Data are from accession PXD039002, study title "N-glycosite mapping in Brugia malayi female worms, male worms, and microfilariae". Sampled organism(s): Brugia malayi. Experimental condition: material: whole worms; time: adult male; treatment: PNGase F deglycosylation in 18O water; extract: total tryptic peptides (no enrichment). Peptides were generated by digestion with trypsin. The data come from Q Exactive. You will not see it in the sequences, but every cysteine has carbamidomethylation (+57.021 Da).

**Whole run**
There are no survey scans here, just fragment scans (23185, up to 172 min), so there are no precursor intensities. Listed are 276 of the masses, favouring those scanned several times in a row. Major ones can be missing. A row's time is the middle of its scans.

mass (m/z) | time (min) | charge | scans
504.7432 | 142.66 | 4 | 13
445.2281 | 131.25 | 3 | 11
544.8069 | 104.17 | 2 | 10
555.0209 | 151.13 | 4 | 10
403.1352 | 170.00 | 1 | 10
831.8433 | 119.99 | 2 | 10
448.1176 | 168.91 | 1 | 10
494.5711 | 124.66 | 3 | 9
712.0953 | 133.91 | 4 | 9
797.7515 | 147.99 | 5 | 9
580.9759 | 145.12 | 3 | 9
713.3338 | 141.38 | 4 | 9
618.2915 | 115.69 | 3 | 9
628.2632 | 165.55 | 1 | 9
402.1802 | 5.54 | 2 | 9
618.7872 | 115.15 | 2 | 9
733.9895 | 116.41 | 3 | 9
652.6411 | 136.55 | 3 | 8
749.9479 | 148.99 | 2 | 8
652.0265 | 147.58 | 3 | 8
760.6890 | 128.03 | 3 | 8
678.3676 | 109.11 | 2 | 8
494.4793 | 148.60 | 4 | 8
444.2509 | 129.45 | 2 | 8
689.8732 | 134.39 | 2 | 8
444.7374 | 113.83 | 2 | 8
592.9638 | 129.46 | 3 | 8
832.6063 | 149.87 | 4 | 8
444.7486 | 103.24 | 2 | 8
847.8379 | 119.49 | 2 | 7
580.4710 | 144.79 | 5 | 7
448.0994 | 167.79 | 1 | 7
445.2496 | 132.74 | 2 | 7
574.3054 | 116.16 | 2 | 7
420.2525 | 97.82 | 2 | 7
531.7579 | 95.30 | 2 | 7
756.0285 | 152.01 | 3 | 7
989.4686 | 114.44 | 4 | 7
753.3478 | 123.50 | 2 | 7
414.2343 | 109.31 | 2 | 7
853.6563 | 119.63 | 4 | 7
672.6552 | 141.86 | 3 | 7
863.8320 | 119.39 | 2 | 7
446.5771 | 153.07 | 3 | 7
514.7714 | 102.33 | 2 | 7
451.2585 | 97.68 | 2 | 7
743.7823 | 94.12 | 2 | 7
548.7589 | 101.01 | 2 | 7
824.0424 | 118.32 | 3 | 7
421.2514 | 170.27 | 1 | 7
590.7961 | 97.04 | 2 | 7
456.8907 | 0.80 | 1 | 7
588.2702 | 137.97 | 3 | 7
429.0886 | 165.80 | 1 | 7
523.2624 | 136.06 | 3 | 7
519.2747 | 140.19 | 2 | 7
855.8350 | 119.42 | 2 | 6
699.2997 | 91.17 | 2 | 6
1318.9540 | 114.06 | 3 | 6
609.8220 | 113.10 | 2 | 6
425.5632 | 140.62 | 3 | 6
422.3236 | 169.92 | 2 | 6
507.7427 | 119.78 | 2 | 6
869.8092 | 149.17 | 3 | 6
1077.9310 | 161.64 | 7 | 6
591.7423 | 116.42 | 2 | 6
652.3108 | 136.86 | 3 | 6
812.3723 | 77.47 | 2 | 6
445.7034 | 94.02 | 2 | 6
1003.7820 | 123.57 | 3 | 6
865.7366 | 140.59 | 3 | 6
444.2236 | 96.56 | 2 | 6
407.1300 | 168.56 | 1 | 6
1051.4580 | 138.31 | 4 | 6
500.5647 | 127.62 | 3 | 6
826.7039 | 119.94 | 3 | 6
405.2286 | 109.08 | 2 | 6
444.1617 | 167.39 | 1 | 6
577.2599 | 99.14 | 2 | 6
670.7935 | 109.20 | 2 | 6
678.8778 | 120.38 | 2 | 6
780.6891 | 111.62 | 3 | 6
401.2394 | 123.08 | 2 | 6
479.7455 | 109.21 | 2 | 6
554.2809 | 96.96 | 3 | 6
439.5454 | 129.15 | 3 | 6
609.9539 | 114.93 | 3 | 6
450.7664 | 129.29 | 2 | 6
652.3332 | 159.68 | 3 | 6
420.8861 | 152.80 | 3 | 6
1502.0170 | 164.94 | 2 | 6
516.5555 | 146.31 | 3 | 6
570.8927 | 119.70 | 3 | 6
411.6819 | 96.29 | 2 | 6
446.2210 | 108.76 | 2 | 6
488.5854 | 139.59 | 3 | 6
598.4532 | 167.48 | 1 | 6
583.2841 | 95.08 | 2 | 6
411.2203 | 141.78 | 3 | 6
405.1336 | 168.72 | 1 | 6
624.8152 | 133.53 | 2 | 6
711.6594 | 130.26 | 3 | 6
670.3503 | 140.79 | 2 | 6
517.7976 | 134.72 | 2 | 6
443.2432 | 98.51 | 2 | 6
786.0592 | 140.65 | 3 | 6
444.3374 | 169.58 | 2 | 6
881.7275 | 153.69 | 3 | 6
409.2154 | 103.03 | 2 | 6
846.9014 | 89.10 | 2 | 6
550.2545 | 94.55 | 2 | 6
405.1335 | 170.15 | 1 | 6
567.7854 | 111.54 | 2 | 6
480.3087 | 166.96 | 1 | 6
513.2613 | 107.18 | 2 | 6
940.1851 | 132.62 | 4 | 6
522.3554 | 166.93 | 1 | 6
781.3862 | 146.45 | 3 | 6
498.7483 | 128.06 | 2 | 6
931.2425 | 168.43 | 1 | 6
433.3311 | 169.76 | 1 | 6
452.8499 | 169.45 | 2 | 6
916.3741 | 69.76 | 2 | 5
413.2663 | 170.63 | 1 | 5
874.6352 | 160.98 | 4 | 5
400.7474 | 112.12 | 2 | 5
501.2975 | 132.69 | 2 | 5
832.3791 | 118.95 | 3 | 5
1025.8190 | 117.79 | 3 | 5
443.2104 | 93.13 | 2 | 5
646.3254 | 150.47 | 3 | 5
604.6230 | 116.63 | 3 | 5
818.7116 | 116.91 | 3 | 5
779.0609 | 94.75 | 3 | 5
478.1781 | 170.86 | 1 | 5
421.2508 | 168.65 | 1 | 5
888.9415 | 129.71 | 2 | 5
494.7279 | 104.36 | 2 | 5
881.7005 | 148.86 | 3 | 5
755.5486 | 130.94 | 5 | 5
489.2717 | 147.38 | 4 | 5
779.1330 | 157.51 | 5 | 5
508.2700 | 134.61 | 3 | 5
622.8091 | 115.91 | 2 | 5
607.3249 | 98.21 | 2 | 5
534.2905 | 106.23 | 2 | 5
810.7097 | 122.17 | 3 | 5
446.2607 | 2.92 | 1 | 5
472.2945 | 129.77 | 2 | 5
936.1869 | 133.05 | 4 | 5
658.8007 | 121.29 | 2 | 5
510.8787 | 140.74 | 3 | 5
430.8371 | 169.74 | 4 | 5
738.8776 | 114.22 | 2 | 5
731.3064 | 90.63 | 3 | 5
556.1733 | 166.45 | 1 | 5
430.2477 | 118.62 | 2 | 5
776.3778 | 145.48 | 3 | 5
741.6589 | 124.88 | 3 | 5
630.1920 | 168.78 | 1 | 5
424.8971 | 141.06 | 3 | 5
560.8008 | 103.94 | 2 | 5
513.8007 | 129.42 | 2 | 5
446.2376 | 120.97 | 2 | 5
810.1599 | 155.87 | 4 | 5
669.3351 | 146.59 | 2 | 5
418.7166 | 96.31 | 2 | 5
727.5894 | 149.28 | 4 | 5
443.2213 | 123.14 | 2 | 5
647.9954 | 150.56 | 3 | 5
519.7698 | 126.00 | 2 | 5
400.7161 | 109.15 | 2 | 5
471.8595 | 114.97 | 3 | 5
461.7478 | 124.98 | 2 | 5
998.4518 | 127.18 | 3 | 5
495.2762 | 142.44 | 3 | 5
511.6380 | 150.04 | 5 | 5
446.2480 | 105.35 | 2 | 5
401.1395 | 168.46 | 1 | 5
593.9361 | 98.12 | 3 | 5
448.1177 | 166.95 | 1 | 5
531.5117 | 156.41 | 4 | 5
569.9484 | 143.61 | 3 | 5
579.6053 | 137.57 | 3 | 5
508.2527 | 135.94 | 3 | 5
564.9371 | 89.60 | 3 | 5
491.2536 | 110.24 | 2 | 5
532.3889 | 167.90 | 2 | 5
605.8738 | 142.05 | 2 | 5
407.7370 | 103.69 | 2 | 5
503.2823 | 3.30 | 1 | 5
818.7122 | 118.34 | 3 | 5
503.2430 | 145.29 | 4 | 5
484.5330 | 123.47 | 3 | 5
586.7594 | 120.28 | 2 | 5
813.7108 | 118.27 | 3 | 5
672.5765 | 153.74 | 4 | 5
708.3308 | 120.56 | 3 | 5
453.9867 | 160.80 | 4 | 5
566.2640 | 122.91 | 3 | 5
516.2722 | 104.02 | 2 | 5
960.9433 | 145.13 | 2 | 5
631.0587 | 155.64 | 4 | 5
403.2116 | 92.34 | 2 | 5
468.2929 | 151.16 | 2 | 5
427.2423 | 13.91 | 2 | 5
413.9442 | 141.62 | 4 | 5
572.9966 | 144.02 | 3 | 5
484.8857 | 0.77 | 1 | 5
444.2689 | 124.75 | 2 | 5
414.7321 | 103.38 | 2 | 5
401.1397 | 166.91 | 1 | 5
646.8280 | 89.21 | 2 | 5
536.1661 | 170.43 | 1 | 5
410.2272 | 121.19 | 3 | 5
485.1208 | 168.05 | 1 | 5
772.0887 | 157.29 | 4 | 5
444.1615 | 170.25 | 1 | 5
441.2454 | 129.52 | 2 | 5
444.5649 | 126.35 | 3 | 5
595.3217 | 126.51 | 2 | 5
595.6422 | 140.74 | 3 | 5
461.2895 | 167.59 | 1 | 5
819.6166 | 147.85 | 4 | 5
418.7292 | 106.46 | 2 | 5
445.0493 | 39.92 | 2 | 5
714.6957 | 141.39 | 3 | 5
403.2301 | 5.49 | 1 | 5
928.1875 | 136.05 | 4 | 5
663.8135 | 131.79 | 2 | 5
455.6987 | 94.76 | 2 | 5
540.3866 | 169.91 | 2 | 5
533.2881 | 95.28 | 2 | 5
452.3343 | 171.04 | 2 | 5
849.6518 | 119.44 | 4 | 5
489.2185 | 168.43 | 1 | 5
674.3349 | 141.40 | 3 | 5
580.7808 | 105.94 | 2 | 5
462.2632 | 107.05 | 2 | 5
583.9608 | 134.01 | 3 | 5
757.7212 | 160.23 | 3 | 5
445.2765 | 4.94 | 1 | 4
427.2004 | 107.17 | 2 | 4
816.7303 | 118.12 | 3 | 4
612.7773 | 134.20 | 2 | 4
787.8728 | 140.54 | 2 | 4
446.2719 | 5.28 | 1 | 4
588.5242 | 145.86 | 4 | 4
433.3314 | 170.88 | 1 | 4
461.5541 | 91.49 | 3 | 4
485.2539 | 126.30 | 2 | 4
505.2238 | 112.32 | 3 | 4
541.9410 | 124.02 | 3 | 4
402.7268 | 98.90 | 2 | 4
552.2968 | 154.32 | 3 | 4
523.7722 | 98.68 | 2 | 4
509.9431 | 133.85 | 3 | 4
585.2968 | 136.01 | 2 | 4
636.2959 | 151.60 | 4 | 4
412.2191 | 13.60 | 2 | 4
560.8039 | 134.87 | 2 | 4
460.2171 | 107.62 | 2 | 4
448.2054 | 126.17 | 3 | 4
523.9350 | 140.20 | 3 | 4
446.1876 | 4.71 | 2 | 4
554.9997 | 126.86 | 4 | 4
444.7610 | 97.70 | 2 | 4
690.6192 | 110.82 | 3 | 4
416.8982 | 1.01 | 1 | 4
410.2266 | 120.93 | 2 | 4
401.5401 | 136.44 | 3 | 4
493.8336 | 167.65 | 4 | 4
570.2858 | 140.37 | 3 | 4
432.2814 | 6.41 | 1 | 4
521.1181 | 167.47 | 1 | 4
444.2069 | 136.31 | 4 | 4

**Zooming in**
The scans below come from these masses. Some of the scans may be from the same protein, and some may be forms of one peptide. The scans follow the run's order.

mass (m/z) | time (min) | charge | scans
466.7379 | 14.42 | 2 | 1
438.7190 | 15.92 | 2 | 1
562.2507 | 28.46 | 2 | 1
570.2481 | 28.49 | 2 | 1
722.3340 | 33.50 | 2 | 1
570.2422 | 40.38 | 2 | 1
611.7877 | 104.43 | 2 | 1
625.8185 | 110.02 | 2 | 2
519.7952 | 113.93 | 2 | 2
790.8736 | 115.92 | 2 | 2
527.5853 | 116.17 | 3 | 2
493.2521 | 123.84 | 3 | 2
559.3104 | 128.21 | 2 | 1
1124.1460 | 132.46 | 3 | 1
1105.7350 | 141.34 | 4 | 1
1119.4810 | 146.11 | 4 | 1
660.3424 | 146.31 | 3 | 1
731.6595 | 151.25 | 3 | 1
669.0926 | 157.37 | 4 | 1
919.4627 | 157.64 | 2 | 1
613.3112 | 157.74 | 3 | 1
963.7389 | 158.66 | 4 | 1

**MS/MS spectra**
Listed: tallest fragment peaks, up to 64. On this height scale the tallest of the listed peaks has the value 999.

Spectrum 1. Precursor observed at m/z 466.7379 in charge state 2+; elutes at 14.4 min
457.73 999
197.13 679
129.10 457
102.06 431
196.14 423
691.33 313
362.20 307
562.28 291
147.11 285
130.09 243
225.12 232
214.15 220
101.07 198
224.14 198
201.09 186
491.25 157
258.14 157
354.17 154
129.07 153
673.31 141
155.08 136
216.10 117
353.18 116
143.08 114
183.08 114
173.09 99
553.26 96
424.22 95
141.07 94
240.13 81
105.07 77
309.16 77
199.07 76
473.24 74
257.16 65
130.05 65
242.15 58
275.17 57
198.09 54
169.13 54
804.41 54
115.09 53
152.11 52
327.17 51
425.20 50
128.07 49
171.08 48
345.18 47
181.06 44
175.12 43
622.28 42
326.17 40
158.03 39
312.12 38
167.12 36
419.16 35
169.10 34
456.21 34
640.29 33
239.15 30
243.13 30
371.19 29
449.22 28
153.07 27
Call: QLEAESQK
Certainty: 99%
Protein: Uncharacterized protein (Bm487, A0A4E9FPG2)
Annotation:
y(1)	147.11
y(2)	275.17
y(3)	362.20
y(4)	491.25
y(5)	562.28
y(6)	691.33
y(7)	804.41
b(2)	242.15
b(3)	371.19
y(1)-H2O	129.10
y(1)-NH3	130.09
y(2)-H2O	257.16
y(2)-NH3	258.14
y(3)-NH3	345.18
y(4)-H2O	473.24
y(6)-H2O	673.31
b(2)-H2O	224.14
b(2)-NH3	225.12
b(3)-H2O	353.18
b(3)-NH3	354.17
b(4)-H2O	424.22
b(4)-NH3	425.20
b(5)-H2O	553.26
b(6)-H2O	640.29
a(1)	101.07
a(2)	214.15
parent-H2O++	457.73
int(EA-CO)	173.09
int(EA-H2O)	183.08
int(SQ-H2O)	198.09
int(EA)	201.09
int(SQ)	216.10
int(LE)	243.13
imm(E)	102.06

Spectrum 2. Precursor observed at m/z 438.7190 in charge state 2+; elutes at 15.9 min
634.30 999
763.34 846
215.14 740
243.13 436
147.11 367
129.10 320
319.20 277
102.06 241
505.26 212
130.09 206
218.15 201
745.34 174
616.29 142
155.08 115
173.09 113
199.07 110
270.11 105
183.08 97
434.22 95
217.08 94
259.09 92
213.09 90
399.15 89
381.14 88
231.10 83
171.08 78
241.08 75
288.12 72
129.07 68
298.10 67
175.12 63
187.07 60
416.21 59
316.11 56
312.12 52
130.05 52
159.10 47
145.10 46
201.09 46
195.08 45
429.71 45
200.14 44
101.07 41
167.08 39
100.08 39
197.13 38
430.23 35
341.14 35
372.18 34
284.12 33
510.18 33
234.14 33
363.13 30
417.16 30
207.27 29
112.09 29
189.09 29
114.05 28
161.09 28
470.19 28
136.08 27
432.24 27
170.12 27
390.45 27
Call: IEEADTAK
Certainty: 99%
Protein: Uncharacterized protein (Bm8950, A0A4E9FC71)
Annotation:
y(1)	147.11
y(2)	218.15
y(3)	319.20
y(4)	434.22
y(5)	505.26
y(6)	634.30
y(7)	763.34
b(2)	243.13
b(3)	372.18
y(1)-H2O	129.10
y(1)-NH3	130.09
y(2)-H2O	200.14
y(4)-H2O	416.21
y(6)-H2O	616.29
y(7)-H2O	745.34
a(2)	215.14
parent-H2O++	429.71
int(TA-CO)	145.10
int(TA-H2O)	155.08
int(TA)	173.09
int(EA-H2O)	183.08
int(AD)	187.07
int(DT-CO)	189.09
int(DT-H2O)	199.07
int(EA)	201.09
int(DT)	217.08
int(EE-CO)	231.10
int(EE-H2O)	241.08
int(EE)	259.09
int(ADT-H2O)	270.11
int(ADT)	288.12
int(EAD-H2O)	298.10
int(EAD)	316.11
int(EADT)	417.16
imm(E)	102.06

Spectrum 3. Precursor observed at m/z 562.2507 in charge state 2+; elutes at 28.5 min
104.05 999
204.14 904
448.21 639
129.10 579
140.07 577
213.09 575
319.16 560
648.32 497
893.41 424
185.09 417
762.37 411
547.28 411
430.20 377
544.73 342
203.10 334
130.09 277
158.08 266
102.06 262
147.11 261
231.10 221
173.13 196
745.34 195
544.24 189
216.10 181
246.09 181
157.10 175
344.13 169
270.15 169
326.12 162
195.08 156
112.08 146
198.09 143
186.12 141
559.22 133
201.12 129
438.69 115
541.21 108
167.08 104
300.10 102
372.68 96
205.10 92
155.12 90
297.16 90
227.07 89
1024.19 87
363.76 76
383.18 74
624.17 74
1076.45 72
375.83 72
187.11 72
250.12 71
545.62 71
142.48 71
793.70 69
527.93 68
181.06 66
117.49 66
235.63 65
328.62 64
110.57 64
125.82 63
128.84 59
Call: ETMNTVEDGK
Certainty: 99%
Protein: Uncharacterized protein (Bm8950, A0A4E9FC71)
Annotation:
y(1)	147.11
y(2)	204.14
y(3)	319.16
y(4)	448.21
y(5)	547.28
y(6)	648.32
y(7)	762.37
y(8)	893.41
b(2)	231.10
y(1)-H2O	129.10
y(1)-NH3	130.09
y(2)-H2O	186.12
y(2)-NH3	187.11
y(4)-H2O	430.20
y(7)-NH3	745.34
y(7)-H2O++	372.68
y(8)-NH3++	438.69
b(2)-H2O	213.09
b(3)-H2O	344.13
b(5)-H2O	559.22
a(1)	102.06
a(2)	203.10
int(TV-CO)	173.13
int(NT-H2O)	198.09
int(TV)	201.12
int(NT)	216.10
int(MN)	246.09
imm(M)	104.05

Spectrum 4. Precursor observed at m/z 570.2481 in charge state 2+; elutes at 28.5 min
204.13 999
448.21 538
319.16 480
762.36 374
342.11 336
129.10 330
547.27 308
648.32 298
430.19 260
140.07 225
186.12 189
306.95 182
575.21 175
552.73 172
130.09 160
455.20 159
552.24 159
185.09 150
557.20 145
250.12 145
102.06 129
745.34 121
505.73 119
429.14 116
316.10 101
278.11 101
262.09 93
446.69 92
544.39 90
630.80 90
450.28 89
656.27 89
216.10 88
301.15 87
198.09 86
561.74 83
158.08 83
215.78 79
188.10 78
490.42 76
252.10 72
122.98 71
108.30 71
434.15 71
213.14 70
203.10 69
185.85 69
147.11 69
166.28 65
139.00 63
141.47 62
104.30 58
Relative to scan 3, this peptide measures about 15.99 Da heavier. Shared peaks include that scan's y(1), y(2), y(3), y(4), y(5), y(6) and y(7).
Call: ETM[+15.9949]NTVEDGK
Certainty: 99%
Protein: Uncharacterized protein (Bm8950, A0A4E9FC71)
Annotation:
y(1)	147.11
y(2)	204.13
y(3)	319.16
y(4)	448.21
y(5)	547.27
y(6)	648.32
y(7)	762.36
y(8)++	455.20
y(9)++	505.73
y(1)-H2O	129.10
y(1)-NH3	130.09
y(2)-H2O	186.12
y(3)-H2O	301.15
y(4)-H2O	430.19
y(7)-NH3	745.34
y(8)-NH3++	446.69
b(5)-H2O	575.21
a(1)	102.06
a(2)	203.10
int(NT-CO)	188.10
int(NT-H2O)	198.09
int(NT)	216.10
int(M[+15.9949]N)	262.09

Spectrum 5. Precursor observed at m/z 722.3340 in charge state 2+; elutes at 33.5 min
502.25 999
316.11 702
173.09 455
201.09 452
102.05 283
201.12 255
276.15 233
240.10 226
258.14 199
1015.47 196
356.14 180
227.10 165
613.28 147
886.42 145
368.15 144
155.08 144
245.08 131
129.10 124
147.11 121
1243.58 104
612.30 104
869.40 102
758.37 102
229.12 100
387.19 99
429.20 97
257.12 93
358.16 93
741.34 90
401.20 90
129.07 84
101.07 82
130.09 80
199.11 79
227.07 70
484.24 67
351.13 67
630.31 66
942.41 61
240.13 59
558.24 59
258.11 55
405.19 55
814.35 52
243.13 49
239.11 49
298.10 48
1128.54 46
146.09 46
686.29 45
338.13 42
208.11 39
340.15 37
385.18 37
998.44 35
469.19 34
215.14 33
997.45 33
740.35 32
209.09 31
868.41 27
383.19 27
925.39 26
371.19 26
Call: AEDLEQQQPEEK
Certainty: 99%
Protein: Bm4962 (Bm4962, A0A0K0JGX1)
Annotation:
y(1)	147.11
y(2)	276.15
y(3)	405.19
y(4)	502.25
y(5)	630.31
y(6)	758.37
y(7)	886.42
y(8)	1015.47
y(9)	1128.54
y(10)	1243.58
b(2)	201.09
b(3)	316.11
b(4)	429.20
b(5)	558.24
b(6)	686.29
b(7)	814.35
b(8)	942.41
y(1)-H2O	129.10
y(1)-NH3	130.09
y(2)-H2O	258.14
y(3)-H2O	387.19
y(4)-H2O	484.24
y(5)-H2O	612.30
y(5)-NH3	613.28
y(6)-H2O	740.35
y(6)-NH3	741.34
y(7)-H2O	868.41
y(7)-NH3	869.40
y(8)-H2O	997.45
y(8)-NH3	998.44
b(3)-H2O	298.10
b(8)-NH3	925.39
a(2)	173.09
a(4)	401.20
int(PE-CO)	199.11
int(DL-CO)	201.12
int(PE-H2O)	209.09
int(LE-CO)	215.14
int(ED-H2O)	227.07
int(PE)	227.10
int(DL)	229.12
int(EQ-H2O)	240.10
int(LE)	243.13
int(ED)	245.08
int(QQ)	257.12
int(EQ)	258.11
int(PEE-H2O)	338.13
int(EDL-H2O)	340.15
int(PEE)	356.14
int(EDL)	358.16
int(LEQ)	371.19
int(QQQ)	385.18
imm(Q)	101.07
imm(E)	102.05

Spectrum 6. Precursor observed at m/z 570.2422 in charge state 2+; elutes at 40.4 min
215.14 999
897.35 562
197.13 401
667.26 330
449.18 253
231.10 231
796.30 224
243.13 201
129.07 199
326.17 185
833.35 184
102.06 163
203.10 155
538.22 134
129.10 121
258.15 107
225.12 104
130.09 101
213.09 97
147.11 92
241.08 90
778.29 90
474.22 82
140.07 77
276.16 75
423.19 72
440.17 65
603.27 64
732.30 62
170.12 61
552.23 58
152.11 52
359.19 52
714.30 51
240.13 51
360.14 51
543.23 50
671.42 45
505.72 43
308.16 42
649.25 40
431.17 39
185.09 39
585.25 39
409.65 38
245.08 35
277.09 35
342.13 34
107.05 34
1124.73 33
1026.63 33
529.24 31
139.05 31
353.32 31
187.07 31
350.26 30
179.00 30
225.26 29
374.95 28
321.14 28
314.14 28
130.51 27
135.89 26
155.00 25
Call: EITEEDM[+15.9949]EK
Certainty: 99%
Protein: TPR_REGION domain-containing protein (Bma-hip-1, A0A4E9F4S3)
Annotation:
y(1)	147.11
y(2)	276.16
y(3)	423.19
y(4)	538.22
y(5)	667.26
y(6)	796.30
y(7)	897.35
y(7)++	449.18
y(8)++	505.72
b(2)	243.13
y(1)-H2O	129.10
y(1)-NH3	130.09
y(2)-H2O	258.15
y(3)-CH4SO	359.19
y(4)-CH4SO	474.22
y(5)-CH4SO	603.27
y(5)-H2O	649.25
y(6)-CH4SO	732.30
y(6)-H2O	778.29
y(7)-CH4SO	833.35
y(7)-H2O++	440.17
b(2)-H2O	225.12
b(3)-H2O	326.17
a(1)	102.06
a(2)	215.14
int(TE-CO)	203.10
int(TE-H2O)	213.09
int(TE)	231.10
int(ED)	245.08
int(M[+15.9949]E)	277.09
int(TEE-H2O)	342.13
int(TEE)	360.14

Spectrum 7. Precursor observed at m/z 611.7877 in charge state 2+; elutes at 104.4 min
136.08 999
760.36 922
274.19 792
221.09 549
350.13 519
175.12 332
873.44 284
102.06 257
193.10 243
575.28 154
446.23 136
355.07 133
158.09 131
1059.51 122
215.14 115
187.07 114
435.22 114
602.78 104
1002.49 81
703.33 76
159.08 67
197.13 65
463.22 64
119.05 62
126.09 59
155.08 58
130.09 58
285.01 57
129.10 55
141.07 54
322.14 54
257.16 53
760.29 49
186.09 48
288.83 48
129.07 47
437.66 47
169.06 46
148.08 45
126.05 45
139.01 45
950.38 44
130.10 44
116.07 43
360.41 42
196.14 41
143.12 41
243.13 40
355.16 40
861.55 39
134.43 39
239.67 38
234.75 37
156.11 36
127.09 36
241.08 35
Call: YGEIGQEGDVR
Certainty: 99%
Protein: NADH dehydrogenase [ubiquinone] 1 beta subcomplex subunit 10 (Bm4587, A0A0H5S1U2)
Annotation:
y(1)	175.12
y(2)	274.19
y(4)	446.23
y(5)	575.28
y(6)	703.33
y(7)	760.36
y(8)	873.44
y(9)	1002.49
y(10)	1059.51
b(2)	221.09
b(3)	350.13
b(4)	463.22
y(1)-NH3	158.09
y(2)-NH3	257.16
a(2)	193.10
a(3)	322.14
a(4)	435.22
parent-H2O++	602.78
int(GE-CO)	159.08
int(GE-H2O)	169.06
int(GQ)	186.09
int(GE)	187.07
int(EI-CO)	215.14
int(EI)	243.13
imm(E)	102.06
imm(Y)	136.08

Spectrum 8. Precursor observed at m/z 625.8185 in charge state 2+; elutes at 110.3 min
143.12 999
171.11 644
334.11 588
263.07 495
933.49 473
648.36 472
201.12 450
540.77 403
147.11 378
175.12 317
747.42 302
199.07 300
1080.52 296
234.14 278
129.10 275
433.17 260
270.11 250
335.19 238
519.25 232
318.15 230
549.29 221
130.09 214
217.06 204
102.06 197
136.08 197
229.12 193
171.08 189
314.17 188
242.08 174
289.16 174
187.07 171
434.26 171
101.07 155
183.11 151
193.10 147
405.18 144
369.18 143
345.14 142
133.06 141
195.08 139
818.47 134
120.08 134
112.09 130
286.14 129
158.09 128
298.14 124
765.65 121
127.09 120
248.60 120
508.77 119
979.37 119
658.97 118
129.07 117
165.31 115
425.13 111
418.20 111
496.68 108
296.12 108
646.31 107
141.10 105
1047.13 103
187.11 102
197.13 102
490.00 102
Call: AVM[+15.9949]DAVVDVTSK
Certainty: 99%
Protein: Phosphoglycerate kinase (bma-pgk-1, A0A0H5S3P5)
Annotation:
y(1)	147.11
y(2)	234.14
y(3)	335.19
y(4)	434.26
y(5)	549.29
y(6)	648.36
y(7)	747.42
y(8)	818.47
y(9)	933.49
y(10)	1080.52
y(10)++	540.77
b(2)	171.11
b(3)	318.15
b(4)	433.17
y(1)-H2O	129.10
y(1)-NH3	130.09
y(10)-CH4SO++	508.77
b(4)-CH4SO	369.18
a(2)	143.12
a(4)	405.18
int(VT-H2O)	183.11
int(DA)	187.07
int(VT)	201.12
int(M[+15.9949]D)	263.07
int(DAV)	286.14
int(VVD)	314.17
int(M[+15.9949]DA)	334.11

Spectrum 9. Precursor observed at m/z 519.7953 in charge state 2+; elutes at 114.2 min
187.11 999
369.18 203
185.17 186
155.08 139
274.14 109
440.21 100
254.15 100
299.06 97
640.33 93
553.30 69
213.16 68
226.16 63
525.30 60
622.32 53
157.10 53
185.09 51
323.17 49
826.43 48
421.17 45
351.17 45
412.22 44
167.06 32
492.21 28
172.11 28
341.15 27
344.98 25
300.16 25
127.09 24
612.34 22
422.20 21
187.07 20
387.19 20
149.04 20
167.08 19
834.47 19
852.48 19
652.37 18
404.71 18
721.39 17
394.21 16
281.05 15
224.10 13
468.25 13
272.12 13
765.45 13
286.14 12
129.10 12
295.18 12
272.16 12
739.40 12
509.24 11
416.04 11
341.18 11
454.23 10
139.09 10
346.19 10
Call: VLPGVDALSPA
Certainty: 90%
Protein: Phosphoglycerate kinase (bma-pgk-1, A0A0H5S3P5)
Annotation:
y(2)	187.11
y(3)	274.14
y(9)	826.43
b(2)	213.16
b(7)	652.37
b(8)	765.45
b(9)	852.48
b(9)-H2O	834.47
a(2)	185.17
int(PG-CO)	127.09
int(GV-CO)	129.10
int(PG)	155.08
int(GV)	157.10
int(SP-H2O)	167.08
int(SP)	185.09
int(DA)	187.07
int(PGV)	254.15
int(GVD)	272.12
int(ALS)	272.16
int(VDA)	286.14
int(DAL)	300.16
int(PGVD)	369.18
int(DALS)	387.19
int(PGVDA)	440.21
int(PGVDAL)	553.30

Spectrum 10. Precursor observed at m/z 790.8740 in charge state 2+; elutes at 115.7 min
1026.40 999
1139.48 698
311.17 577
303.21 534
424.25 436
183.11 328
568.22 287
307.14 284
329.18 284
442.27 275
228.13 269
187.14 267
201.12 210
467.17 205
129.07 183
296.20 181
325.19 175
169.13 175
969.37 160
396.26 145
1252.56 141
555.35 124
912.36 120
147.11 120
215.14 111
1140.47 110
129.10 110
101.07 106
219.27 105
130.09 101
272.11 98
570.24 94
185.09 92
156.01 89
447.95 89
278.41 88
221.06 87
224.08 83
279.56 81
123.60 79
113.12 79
Call: GAVTIIGGGDTATCCK
Certainty: 99%
Protein: Phosphoglycerate kinase (bma-pgk-1, A0A0H5S3P5)
Annotation:
y(1)	147.11
y(2)	307.14
y(3)	467.17
y(4)	568.22
y(8)	912.36
y(9)	969.37
y(10)	1026.40
y(11)	1139.48
y(11)++	570.24
y(12)	1252.56
b(2)	129.07
b(3)	228.13
b(4)	329.18
b(5)	442.27
b(6)	555.35
y(1)-H2O	129.10
y(1)-NH3	130.09
b(4)-H2O	311.17
b(5)-H2O	424.25
a(2)	101.07
int(VT-H2O)	183.11
int(TI-CO)	187.14
int(VT)	201.12
int(TI)	215.14

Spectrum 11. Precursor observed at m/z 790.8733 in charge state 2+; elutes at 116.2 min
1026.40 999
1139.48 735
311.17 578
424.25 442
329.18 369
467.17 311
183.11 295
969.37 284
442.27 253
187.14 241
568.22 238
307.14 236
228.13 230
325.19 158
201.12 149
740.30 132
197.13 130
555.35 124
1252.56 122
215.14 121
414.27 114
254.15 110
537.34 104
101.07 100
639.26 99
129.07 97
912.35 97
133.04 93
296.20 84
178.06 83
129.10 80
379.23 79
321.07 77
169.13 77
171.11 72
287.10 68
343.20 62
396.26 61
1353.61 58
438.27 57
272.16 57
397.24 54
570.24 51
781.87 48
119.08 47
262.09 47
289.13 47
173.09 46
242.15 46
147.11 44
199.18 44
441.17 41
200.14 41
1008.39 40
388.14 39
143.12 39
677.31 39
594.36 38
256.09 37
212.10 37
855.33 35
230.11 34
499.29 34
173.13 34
The same precursor as scan 10. Recurring here: scan 10's y(3), y(4), y(8), y(9), y(10), y(11), y(11)++ and y(12).
Call: GAVTIIGGGDTATCCK
Certainty: 99%
Protein: Phosphoglycerate kinase (bma-pgk-1, A0A0H5S3P5)
Annotation:
y(1)	147.11
y(2)	307.14
y(3)	467.17
y(4)	568.22
y(5)	639.26
y(6)	740.30
y(7)	855.33
y(8)	912.35
y(9)	969.37
y(10)	1026.40
y(11)	1139.48
y(11)++	570.24
y(12)	1252.56
y(13)	1353.61
y(13)++	677.31
b(2)	129.07
b(3)	228.13
b(4)	329.18
b(5)	442.27
b(6)	555.35
y(1)-H2O	129.10
y(2)-H2O	289.13
y(10)-H2O	1008.39
b(4)-H2O	311.17
b(5)-H2O	424.25
b(6)-H2O	537.34
b(7)-H2O	594.36
a(2)	101.07
a(3)	200.14
a(5)	414.27
parent-H2O++	781.87
int(AV-CO)	143.12
int(AV)	171.11
int(TA)	173.09
int(VT-CO)	173.13
int(VT-H2O)	183.11
int(TI-CO)	187.14
int(TI-H2O)	197.13
int(VT)	201.12
int(TI)	215.14
int(AVT-H2O)	254.15
int(TC)	262.09
int(AVT)	272.16
int(GGGD)	287.10
int(CC)	321.07
imm(C(cam))	133.04

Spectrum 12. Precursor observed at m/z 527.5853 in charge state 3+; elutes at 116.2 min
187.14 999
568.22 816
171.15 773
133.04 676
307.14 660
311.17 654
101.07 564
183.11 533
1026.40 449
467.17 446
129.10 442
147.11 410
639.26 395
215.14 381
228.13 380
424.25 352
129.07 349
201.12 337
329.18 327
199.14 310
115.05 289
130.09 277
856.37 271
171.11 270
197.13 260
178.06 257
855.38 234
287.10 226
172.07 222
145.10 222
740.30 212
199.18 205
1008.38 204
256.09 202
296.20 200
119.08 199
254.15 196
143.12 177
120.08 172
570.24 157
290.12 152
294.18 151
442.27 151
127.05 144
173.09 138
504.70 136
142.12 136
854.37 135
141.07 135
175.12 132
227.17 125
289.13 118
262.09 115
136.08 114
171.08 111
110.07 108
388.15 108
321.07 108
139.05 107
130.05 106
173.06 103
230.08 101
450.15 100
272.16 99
The same neutral mass as scan 10, in a different charge state. Recurring here: that scan's b(4), b(5), y(1), y(2), y(3), y(4), y(10) and y(11)++.
Call: GAVTIIGGGDTATCCK
Certainty: 99%
Protein: Phosphoglycerate kinase (bma-pgk-1, A0A0H5S3P5)
Annotation:
y(1)	147.11
y(2)	307.14
y(3)	467.17
y(4)	568.22
y(5)	639.26
y(6)	740.30
y(10)	1026.40
y(11)++	570.24
b(2)	129.07
b(3)	228.13
b(4)	329.18
b(5)	442.27
y(1)-H2O	129.10
y(1)-NH3	130.09
y(2)-H2O	289.13
y(2)-NH3	290.12
y(3)-NH3	450.15
y(10)-H2O	1008.38
y(10)-H2O++	504.70
b(4)-H2O	311.17
b(5)-H2O	424.25
a(2)	101.07
int(GG)	115.05
int(AV-CO)	143.12
int(TA-CO)	145.10
int(AV)	171.11
int(GGG)	172.07
int(GD)	173.06
int(TA)	173.09
int(VT-H2O)	183.11
int(TI-CO)	187.14
int(TI-H2O)	197.13
int(II-CO)	199.18
int(VT)	201.12
int(TI)	215.14
int(II)	227.17
int(GGD)	230.08
int(AVT-H2O)	254.15
int(TC)	262.09
int(AVT)	272.16
int(GGGD)	287.10
int(CC)	321.07
imm(C(cam))	133.04

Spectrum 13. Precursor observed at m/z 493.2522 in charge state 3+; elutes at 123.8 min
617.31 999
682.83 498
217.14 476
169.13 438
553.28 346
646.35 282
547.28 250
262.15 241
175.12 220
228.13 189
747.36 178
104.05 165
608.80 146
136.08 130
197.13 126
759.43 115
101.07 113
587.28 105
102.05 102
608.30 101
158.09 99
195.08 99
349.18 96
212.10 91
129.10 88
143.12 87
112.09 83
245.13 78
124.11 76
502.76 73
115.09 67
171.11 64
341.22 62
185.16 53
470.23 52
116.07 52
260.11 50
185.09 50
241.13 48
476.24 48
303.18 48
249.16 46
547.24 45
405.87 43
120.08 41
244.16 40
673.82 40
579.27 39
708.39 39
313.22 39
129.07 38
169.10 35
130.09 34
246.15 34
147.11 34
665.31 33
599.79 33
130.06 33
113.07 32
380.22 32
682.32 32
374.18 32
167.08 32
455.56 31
Call: IMQTTRPATESSR
Certainty: 99%
Protein: Bm4962 (Bm4962, A0A0K0JGX1)
Annotation:
y(1)	175.12
y(2)	262.15
y(3)	349.18
y(5)	579.27
y(7)	747.36
y(7)++	374.18
y(9)++	502.76
y(10)++	553.28
y(11)++	617.31
y(12)++	682.83
y(12)+++	455.56
b(2)	245.13
b(11)++	608.80
y(1)-NH3	158.09
y(11)-H2O++	608.30
y(12)-H2O++	673.82
b(11)-H2O++	599.79
a(2)	217.14
int(PA)	169.10
int(MQ)	260.11
imm(Q)	101.07
imm(E)	102.05
imm(M)	104.05
imm(R-NH3)	112.09

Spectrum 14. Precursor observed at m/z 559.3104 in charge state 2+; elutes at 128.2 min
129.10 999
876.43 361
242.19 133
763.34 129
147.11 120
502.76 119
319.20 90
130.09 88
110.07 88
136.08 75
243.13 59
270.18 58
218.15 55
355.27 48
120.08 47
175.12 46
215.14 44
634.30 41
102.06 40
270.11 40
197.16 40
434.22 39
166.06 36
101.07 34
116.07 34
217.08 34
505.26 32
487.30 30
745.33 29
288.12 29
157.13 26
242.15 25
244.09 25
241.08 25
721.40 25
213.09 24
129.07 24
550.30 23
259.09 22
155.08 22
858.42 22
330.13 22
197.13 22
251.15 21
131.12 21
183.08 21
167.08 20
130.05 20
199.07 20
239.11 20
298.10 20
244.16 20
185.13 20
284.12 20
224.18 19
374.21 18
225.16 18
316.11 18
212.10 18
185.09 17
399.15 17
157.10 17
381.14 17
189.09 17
Relative to scan 2, this peptide measures about 241.18 Da heavier. Recurring here: scan 2's y(1), y(2), y(3), y(4), y(5), y(6) and y(7).
Call: IKIEEADTAK
Certainty: 99%
Protein: Uncharacterized protein (Bm8950, A0A4E9FC71)
Annotation:
y(1)	147.11
y(2)	218.15
y(3)	319.20
y(4)	434.22
y(5)	505.26
y(6)	634.30
y(7)	763.34
y(8)	876.43
y(9)++	502.76
b(2)	242.19
b(3)	355.27
y(1)-H2O	129.10
y(1)-NH3	130.09
y(7)-H2O	745.33
y(8)-H2O	858.42
b(2)-H2O	224.18
b(2)-NH3	225.16
parent-H2O++	550.30
int(ADT-H2O)	270.11
int(ADT)	288.12
int(EAD-H2O)	298.10
int(EAD)	316.11
int(EEA)	330.13
imm(E)	102.06

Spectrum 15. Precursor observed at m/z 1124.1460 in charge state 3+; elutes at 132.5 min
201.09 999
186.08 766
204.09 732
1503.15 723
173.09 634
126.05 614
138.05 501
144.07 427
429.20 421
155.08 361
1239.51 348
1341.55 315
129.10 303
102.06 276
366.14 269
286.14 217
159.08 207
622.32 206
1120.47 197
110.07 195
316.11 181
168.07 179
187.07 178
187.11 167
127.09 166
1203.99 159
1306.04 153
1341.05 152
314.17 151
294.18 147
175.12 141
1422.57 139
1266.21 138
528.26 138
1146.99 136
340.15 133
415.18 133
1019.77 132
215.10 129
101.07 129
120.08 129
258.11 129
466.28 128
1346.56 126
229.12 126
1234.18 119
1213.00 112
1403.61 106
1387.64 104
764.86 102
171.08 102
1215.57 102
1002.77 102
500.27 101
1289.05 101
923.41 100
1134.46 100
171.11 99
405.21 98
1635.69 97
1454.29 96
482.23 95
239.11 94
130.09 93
Call: not identified

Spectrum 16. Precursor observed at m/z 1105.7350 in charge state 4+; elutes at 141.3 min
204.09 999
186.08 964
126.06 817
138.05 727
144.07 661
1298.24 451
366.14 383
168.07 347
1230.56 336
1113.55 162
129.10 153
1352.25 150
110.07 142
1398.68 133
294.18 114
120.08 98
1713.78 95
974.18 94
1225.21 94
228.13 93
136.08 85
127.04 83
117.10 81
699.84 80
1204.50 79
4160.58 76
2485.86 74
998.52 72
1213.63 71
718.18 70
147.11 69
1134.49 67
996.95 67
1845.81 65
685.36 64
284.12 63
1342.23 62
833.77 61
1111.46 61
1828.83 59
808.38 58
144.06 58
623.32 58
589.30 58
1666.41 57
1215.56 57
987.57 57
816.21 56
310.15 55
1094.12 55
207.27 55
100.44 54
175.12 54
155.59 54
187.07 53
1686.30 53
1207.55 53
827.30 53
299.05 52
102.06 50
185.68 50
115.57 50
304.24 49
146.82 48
Call: no peptide assigned

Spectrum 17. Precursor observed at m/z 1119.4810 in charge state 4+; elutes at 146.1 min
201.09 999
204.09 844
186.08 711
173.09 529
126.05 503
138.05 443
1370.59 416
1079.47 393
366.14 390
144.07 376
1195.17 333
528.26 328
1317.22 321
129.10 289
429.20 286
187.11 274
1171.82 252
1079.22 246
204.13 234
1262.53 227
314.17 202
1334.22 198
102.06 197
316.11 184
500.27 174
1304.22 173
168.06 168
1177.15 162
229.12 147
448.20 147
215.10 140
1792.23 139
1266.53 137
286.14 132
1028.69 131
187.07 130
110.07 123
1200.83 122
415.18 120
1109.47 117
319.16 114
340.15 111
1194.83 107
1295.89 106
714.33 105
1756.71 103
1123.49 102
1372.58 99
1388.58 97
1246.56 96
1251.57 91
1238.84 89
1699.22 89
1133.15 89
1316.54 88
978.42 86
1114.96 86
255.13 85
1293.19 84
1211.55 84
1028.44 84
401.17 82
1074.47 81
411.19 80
Call: not identified

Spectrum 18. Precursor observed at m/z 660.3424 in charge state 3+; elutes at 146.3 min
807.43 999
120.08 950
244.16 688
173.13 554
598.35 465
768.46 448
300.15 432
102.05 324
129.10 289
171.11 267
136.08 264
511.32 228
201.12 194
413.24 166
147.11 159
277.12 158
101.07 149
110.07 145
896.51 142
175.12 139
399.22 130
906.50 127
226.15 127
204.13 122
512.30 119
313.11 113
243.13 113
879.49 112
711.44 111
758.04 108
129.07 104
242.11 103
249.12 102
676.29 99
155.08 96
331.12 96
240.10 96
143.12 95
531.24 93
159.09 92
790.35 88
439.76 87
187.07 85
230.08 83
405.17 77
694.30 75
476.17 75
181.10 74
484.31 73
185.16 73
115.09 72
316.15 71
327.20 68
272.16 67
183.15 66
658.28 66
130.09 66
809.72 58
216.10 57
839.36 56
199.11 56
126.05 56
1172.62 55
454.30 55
Call: SLDNTYIFEQGLSGPLPK
Certainty: 99%
Protein: 26S proteasome non-ATPase regulatory subunit Nin1/mts3 family protein (bma-rpn-12.1, A0A1P6BHR0)
Annotation:
y(1)	147.11
y(2)	244.16
y(4)	454.30
y(5)	511.32
y(6)	598.35
y(7)	711.44
y(8)	768.46
y(9)	896.51
y(11)	1172.62
b(2)	201.12
b(3)	316.15
b(5)	531.24
b(6)	694.30
y(1)-H2O	129.10
y(1)-NH3	130.09
y(2)-H2O	226.15
y(9)-NH3	879.49
y(9)-H2O++	439.76
b(6)-H2O	676.29
b(7)-NH3	790.35
a(2)	173.13
int(GL-CO)	143.12
int(GP)	155.08
int(GL)	171.11
int(NT)	216.10
int(DN)	230.08
int(SGP)	242.11
int(FE-CO)	249.12
int(FE)	277.12
int(DNT-H2O)	313.11
int(DNT)	331.12
int(FEQ)	405.17
imm(Q)	101.07
imm(E)	102.05
imm(F)	120.08
imm(Y)	136.08

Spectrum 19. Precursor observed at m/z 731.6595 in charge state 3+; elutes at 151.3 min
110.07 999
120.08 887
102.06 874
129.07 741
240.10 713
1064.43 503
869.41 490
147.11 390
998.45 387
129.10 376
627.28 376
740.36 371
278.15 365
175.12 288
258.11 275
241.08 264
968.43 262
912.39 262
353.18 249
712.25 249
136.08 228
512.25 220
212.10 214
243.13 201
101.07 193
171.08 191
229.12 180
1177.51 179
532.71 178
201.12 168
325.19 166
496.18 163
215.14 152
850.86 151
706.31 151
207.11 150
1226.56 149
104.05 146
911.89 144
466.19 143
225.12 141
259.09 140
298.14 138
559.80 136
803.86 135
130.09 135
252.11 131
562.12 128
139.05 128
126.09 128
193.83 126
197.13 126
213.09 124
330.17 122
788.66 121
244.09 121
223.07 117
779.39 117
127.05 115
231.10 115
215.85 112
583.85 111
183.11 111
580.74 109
Call: EQISEHNEDLEELDSFMK
Certainty: 99%
Protein: Mitochondrial proton/calcium exchanger protein (bma-letm-1, A0A0H5S117)
Annotation:
y(1)	147.11
y(2)	278.15
y(4)	512.25
y(5)	627.28
y(6)	740.36
y(7)	869.41
y(8)	998.45
y(10)	1226.56
y(13)++	803.86
y(15)++	911.89
y(16)++	968.43
b(2)	258.11
y(1)-H2O	129.10
y(1)-NH3	130.09
b(2)-H2O	240.10
b(2)-NH3	241.08
b(3)-H2O	353.18
b(6)-H2O	706.31
b(9)-H2O	1064.43
b(9)-H2O++	532.71
b(10)-H2O	1177.51
a(1)	102.06
int(IS-H2O)	183.11
int(IS)	201.12
int(LE-CO)	215.14
int(LE-H2O)	225.12
int(DL)	229.12
int(EE-CO)	231.10
int(LE)	243.13
int(NE)	244.09
int(HN)	252.11
int(EE)	259.09
int(ISE)	330.17
int(HNED)	496.18
imm(Q)	101.07
imm(M)	104.05
imm(H)	110.07
imm(F)	120.08

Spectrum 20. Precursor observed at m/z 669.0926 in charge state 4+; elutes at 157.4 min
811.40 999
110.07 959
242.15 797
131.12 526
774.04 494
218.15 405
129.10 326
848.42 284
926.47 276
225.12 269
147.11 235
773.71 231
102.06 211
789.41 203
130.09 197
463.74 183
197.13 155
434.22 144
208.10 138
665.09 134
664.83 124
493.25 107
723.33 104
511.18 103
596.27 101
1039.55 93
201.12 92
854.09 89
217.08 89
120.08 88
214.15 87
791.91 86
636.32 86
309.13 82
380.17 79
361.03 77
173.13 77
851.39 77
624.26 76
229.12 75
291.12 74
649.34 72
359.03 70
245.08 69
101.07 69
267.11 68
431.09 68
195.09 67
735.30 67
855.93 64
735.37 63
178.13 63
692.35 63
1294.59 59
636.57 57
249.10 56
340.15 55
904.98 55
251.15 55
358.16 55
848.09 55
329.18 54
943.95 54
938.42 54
Call: LQIDEEHVQSIENVIHGNAISEAK
Certainty: 99%
Protein: Mitochondrial proton/calcium exchanger protein (bma-letm-1, A0A0H5S117)
Annotation:
y(1)	147.11
y(2)	218.15
y(4)	434.22
y(8)	789.41
y(9)	926.47
y(9)++	463.74
y(10)	1039.55
y(17)++	904.98
y(18)+++	649.34
y(19)+++	692.35
y(20)+++	735.37
y(21)+++	773.71
y(22)+++	811.40
y(23)+++	854.09
b(2)	242.15
y(1)-H2O	129.10
y(1)-NH3	130.09
y(2)-NH3	201.12
y(3)-H2O	329.18
b(2)-NH3	225.12
a(2)	214.15
parent-NH3++++	664.83
int(HG)	195.09
int(SE)	217.08
int(ID)	229.12
int(DE)	245.08
int(EH-H2O)	249.10
int(IH)	251.15
int(EH)	267.11
int(HGN)	309.13
int(IDE-H2O)	340.15
int(IDE)	358.16
int(HGNA)	380.17
int(DEEH)	511.18
imm(Q)	101.07
imm(E)	102.06
imm(H)	110.07
parent-NH3++++ isotope	665.09
y(21)+++ isotope	774.04

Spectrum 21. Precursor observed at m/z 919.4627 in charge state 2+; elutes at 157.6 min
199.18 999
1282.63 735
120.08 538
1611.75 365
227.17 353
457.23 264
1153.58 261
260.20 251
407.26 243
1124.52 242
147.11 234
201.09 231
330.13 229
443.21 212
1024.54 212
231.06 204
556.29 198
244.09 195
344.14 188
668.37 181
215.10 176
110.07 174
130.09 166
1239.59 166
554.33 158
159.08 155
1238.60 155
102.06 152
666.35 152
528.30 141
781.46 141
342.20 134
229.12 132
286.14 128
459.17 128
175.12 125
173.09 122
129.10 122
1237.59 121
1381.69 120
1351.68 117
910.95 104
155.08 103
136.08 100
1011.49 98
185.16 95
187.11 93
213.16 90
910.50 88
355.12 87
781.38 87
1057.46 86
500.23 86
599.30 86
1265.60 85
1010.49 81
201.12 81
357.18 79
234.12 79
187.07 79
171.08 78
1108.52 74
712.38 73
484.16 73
Call: LIDDVEENELNFFIK
Certainty: 99%
Protein: NADH dehydrogenase [ubiquinone] 1 beta subcomplex subunit 10 (Bm4587, A0A0H5S1U2)
Annotation:
y(1)	147.11
y(2)	260.20
y(3)	407.26
y(4)	554.33
y(5)	668.37
y(6)	781.46
y(7)	910.50
y(8)	1024.54
y(9)	1153.58
y(10)	1282.63
y(11)	1381.69
y(13)	1611.75
b(2)	227.17
b(3)	342.20
b(4)	457.23
b(5)	556.29
b(9)	1057.46
y(1)-H2O	129.10
y(1)-NH3	130.09
y(10)-NH3	1265.60
a(2)	199.18
a(5)	528.30
parent-NH3++	910.95
int(DV-CO)	187.11
int(ID-CO)	201.12
int(DV)	215.10
int(ID)	229.12
int(DD)	231.06
int(EN)	244.09
int(DDV)	330.13
int(IDD)	344.14
int(NEL)	357.18
int(IDDV)	443.21
int(DDVE)	459.17
imm(E)	102.06
imm(F)	120.08

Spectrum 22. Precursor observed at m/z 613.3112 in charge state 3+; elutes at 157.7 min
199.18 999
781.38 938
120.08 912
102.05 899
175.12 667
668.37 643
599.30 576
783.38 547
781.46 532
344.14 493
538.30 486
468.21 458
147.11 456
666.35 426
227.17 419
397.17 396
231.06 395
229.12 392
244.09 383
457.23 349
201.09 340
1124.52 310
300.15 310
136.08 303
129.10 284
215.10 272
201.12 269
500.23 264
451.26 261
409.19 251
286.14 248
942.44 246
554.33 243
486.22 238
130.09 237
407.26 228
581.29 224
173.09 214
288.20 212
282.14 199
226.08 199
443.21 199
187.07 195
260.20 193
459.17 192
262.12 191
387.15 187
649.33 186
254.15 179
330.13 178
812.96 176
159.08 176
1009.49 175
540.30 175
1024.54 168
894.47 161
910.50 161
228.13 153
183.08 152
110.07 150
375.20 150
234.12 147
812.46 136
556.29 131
Same neutral mass as scan 21, at another charge and at about the same time. Shared peaks include scan 21's y(1), y(2), y(3), y(4), y(5), y(6), y(7) and y(8).
Call: LIDDVEENELNFFIK
Certainty: 99%
Protein: NADH dehydrogenase [ubiquinone] 1 beta subcomplex subunit 10 (Bm4587, A0A0H5S1U2)
Annotation:
y(1)	147.11
y(2)	260.20
y(3)	407.26
y(4)	554.33
y(5)	668.37
y(6)	781.46
y(7)	910.50
y(8)	1024.54
b(2)	227.17
b(4)	457.23
b(5)	556.29
y(1)-H2O	129.10
y(1)-NH3	130.09
a(2)	199.18
int(DDV)	330.13
int(IDD)	344.14
int(LNF)	375.20
int(NFF)	409.19
int(IDDV)	443.21
int(DDVE)	459.17
int(ENEL)	486.22
imm(E)	102.05
imm(F)	120.08

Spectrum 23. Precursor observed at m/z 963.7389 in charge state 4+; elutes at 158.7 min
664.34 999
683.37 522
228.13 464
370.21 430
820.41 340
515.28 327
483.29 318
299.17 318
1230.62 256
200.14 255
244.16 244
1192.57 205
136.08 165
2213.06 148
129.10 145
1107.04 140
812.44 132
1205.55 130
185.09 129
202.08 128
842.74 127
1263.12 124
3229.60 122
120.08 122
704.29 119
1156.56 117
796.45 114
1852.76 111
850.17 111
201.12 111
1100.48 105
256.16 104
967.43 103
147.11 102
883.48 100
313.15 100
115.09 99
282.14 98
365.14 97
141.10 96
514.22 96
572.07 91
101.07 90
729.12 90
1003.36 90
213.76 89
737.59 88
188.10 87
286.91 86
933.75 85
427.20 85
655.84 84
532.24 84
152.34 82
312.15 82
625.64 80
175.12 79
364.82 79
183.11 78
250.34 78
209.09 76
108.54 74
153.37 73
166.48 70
Call: NLAAIVETTTVENIATNDRGEPQSPPSYSLPAPSSPK
Certainty: 90%
Protein: Bm4962 (Bm4962, A0A0K0JGX1)
Annotation:
y(1)	147.11
y(2)	244.16
y(5)	515.28
y(7)	683.37
y(8)	796.45
y(9)	883.48
y(12)	1230.62
y(13)++	664.34
y(16)++	820.41
y(22)++	1156.56
b(2)	228.13
b(3)	299.17
b(4)	370.21
b(5)	483.29
b(8)	812.44
b(21)++	1107.04
b(24)++	1263.12
y(1)-H2O	129.10
b(3)-NH3	282.14
a(2)	200.14
int(TV-H2O)	183.11
int(SP)	185.09
int(TV)	201.12
int(LAA)	256.16
int(PQS)	313.15
int(PPSYS)	532.24
imm(Q)	101.07
imm(Y)	136.08

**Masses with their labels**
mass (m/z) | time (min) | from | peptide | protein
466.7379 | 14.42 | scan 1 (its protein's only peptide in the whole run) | QLEAESQK | Bm487 (rests on one peptide)
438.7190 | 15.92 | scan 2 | IEEADTAK | Uncharacterized protein (A0A4E9FC71)
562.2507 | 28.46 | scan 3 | ETMNTVEDGK | Uncharacterized protein (A0A4E9FC71)
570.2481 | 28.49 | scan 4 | ETM[+15.9949]NTVEDGK | Uncharacterized protein (A0A4E9FC71)
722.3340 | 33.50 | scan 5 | AEDLEQQQPEEK | Bm4962 (A0A0K0JGX1)
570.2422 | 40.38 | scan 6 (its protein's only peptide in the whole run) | EITEEDM[+15.9949]EK | Bma-hip-1 (rests on one peptide)
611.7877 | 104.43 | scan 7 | YGEIGQEGDVR | NADH dehydrogenase [ubiquinone] 1 beta subcomplex subunit 10 (A0A0H5S1U2)
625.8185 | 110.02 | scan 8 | AVM[+15.9949]DAVVDVTSK | bma-pgk-1
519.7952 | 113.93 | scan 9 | VLPGVDALSPA | bma-pgk-1
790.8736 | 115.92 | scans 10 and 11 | GAVTIIGGGDTATCCK | bma-pgk-1
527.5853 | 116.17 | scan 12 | GAVTIIGGGDTATCCK | bma-pgk-1
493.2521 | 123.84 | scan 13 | IMQTTRPATESSR | Bm4962 (A0A0K0JGX1)
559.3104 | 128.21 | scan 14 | IKIEEADTAK | Uncharacterized protein (A0A4E9FC71)
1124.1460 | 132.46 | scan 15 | unknown | -
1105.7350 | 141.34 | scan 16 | unknown | -
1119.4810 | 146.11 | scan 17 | unknown | -
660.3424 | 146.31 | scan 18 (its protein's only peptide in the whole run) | SLDNTYIFEQGLSGPLPK | bma-rpn-12.1 (rests on one peptide)
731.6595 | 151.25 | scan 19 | EQISEHNEDLEELDSFMK | bma-letm-1
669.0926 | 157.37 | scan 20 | LQIDEEHVQSIENVIHGNAISEAK | bma-letm-1
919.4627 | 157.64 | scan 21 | LIDDVEENELNFFIK | NADH dehydrogenase [ubiquinone] 1 beta subcomplex subunit 10 (A0A0H5S1U2)
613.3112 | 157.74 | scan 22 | LIDDVEENELNFFIK | NADH dehydrogenase [ubiquinone] 1 beta subcomplex subunit 10 (A0A0H5S1U2)
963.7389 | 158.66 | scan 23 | NLAAIVETTTVENIATNDRGEPQSPPSYSLPAPSSPK | Bm4962 (A0A0K0JGX1)

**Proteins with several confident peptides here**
- Scans 2, 3, 4 and 14: 3 peptides of Uncharacterized protein (Bm8950, A0A4E9FC71). These scans cover residues 294-303 and 338-347 of its 419 residues.
- Scans 5, 13 and 23: 3 peptides of Bm4962 (Bm4962, A0A0K0JGX1). These scans cover residues 4-52 and 226-238 of its 255 residues.
- Scans 7, 21 and 22: 2 peptides of NADH dehydrogenase [ubiquinone] 1 beta subcomplex subunit 10 (Bm4587, A0A0H5S1U2). These scans cover residues 136-161 of its 268 residues.
- Scans 8, 9, 10, 11 and 12: 3 peptides of Phosphoglycerate kinase (bma-pgk-1, A0A0H5S3P5). These scans cover residues 352-379 and 405-415 of its 415 residues.
- Scans 19 and 20: 2 peptides of Mitochondrial proton/calcium exchanger protein (bma-letm-1, A0A0H5S117). These scans cover residues 501-524 and 532-549 of its 751 residues.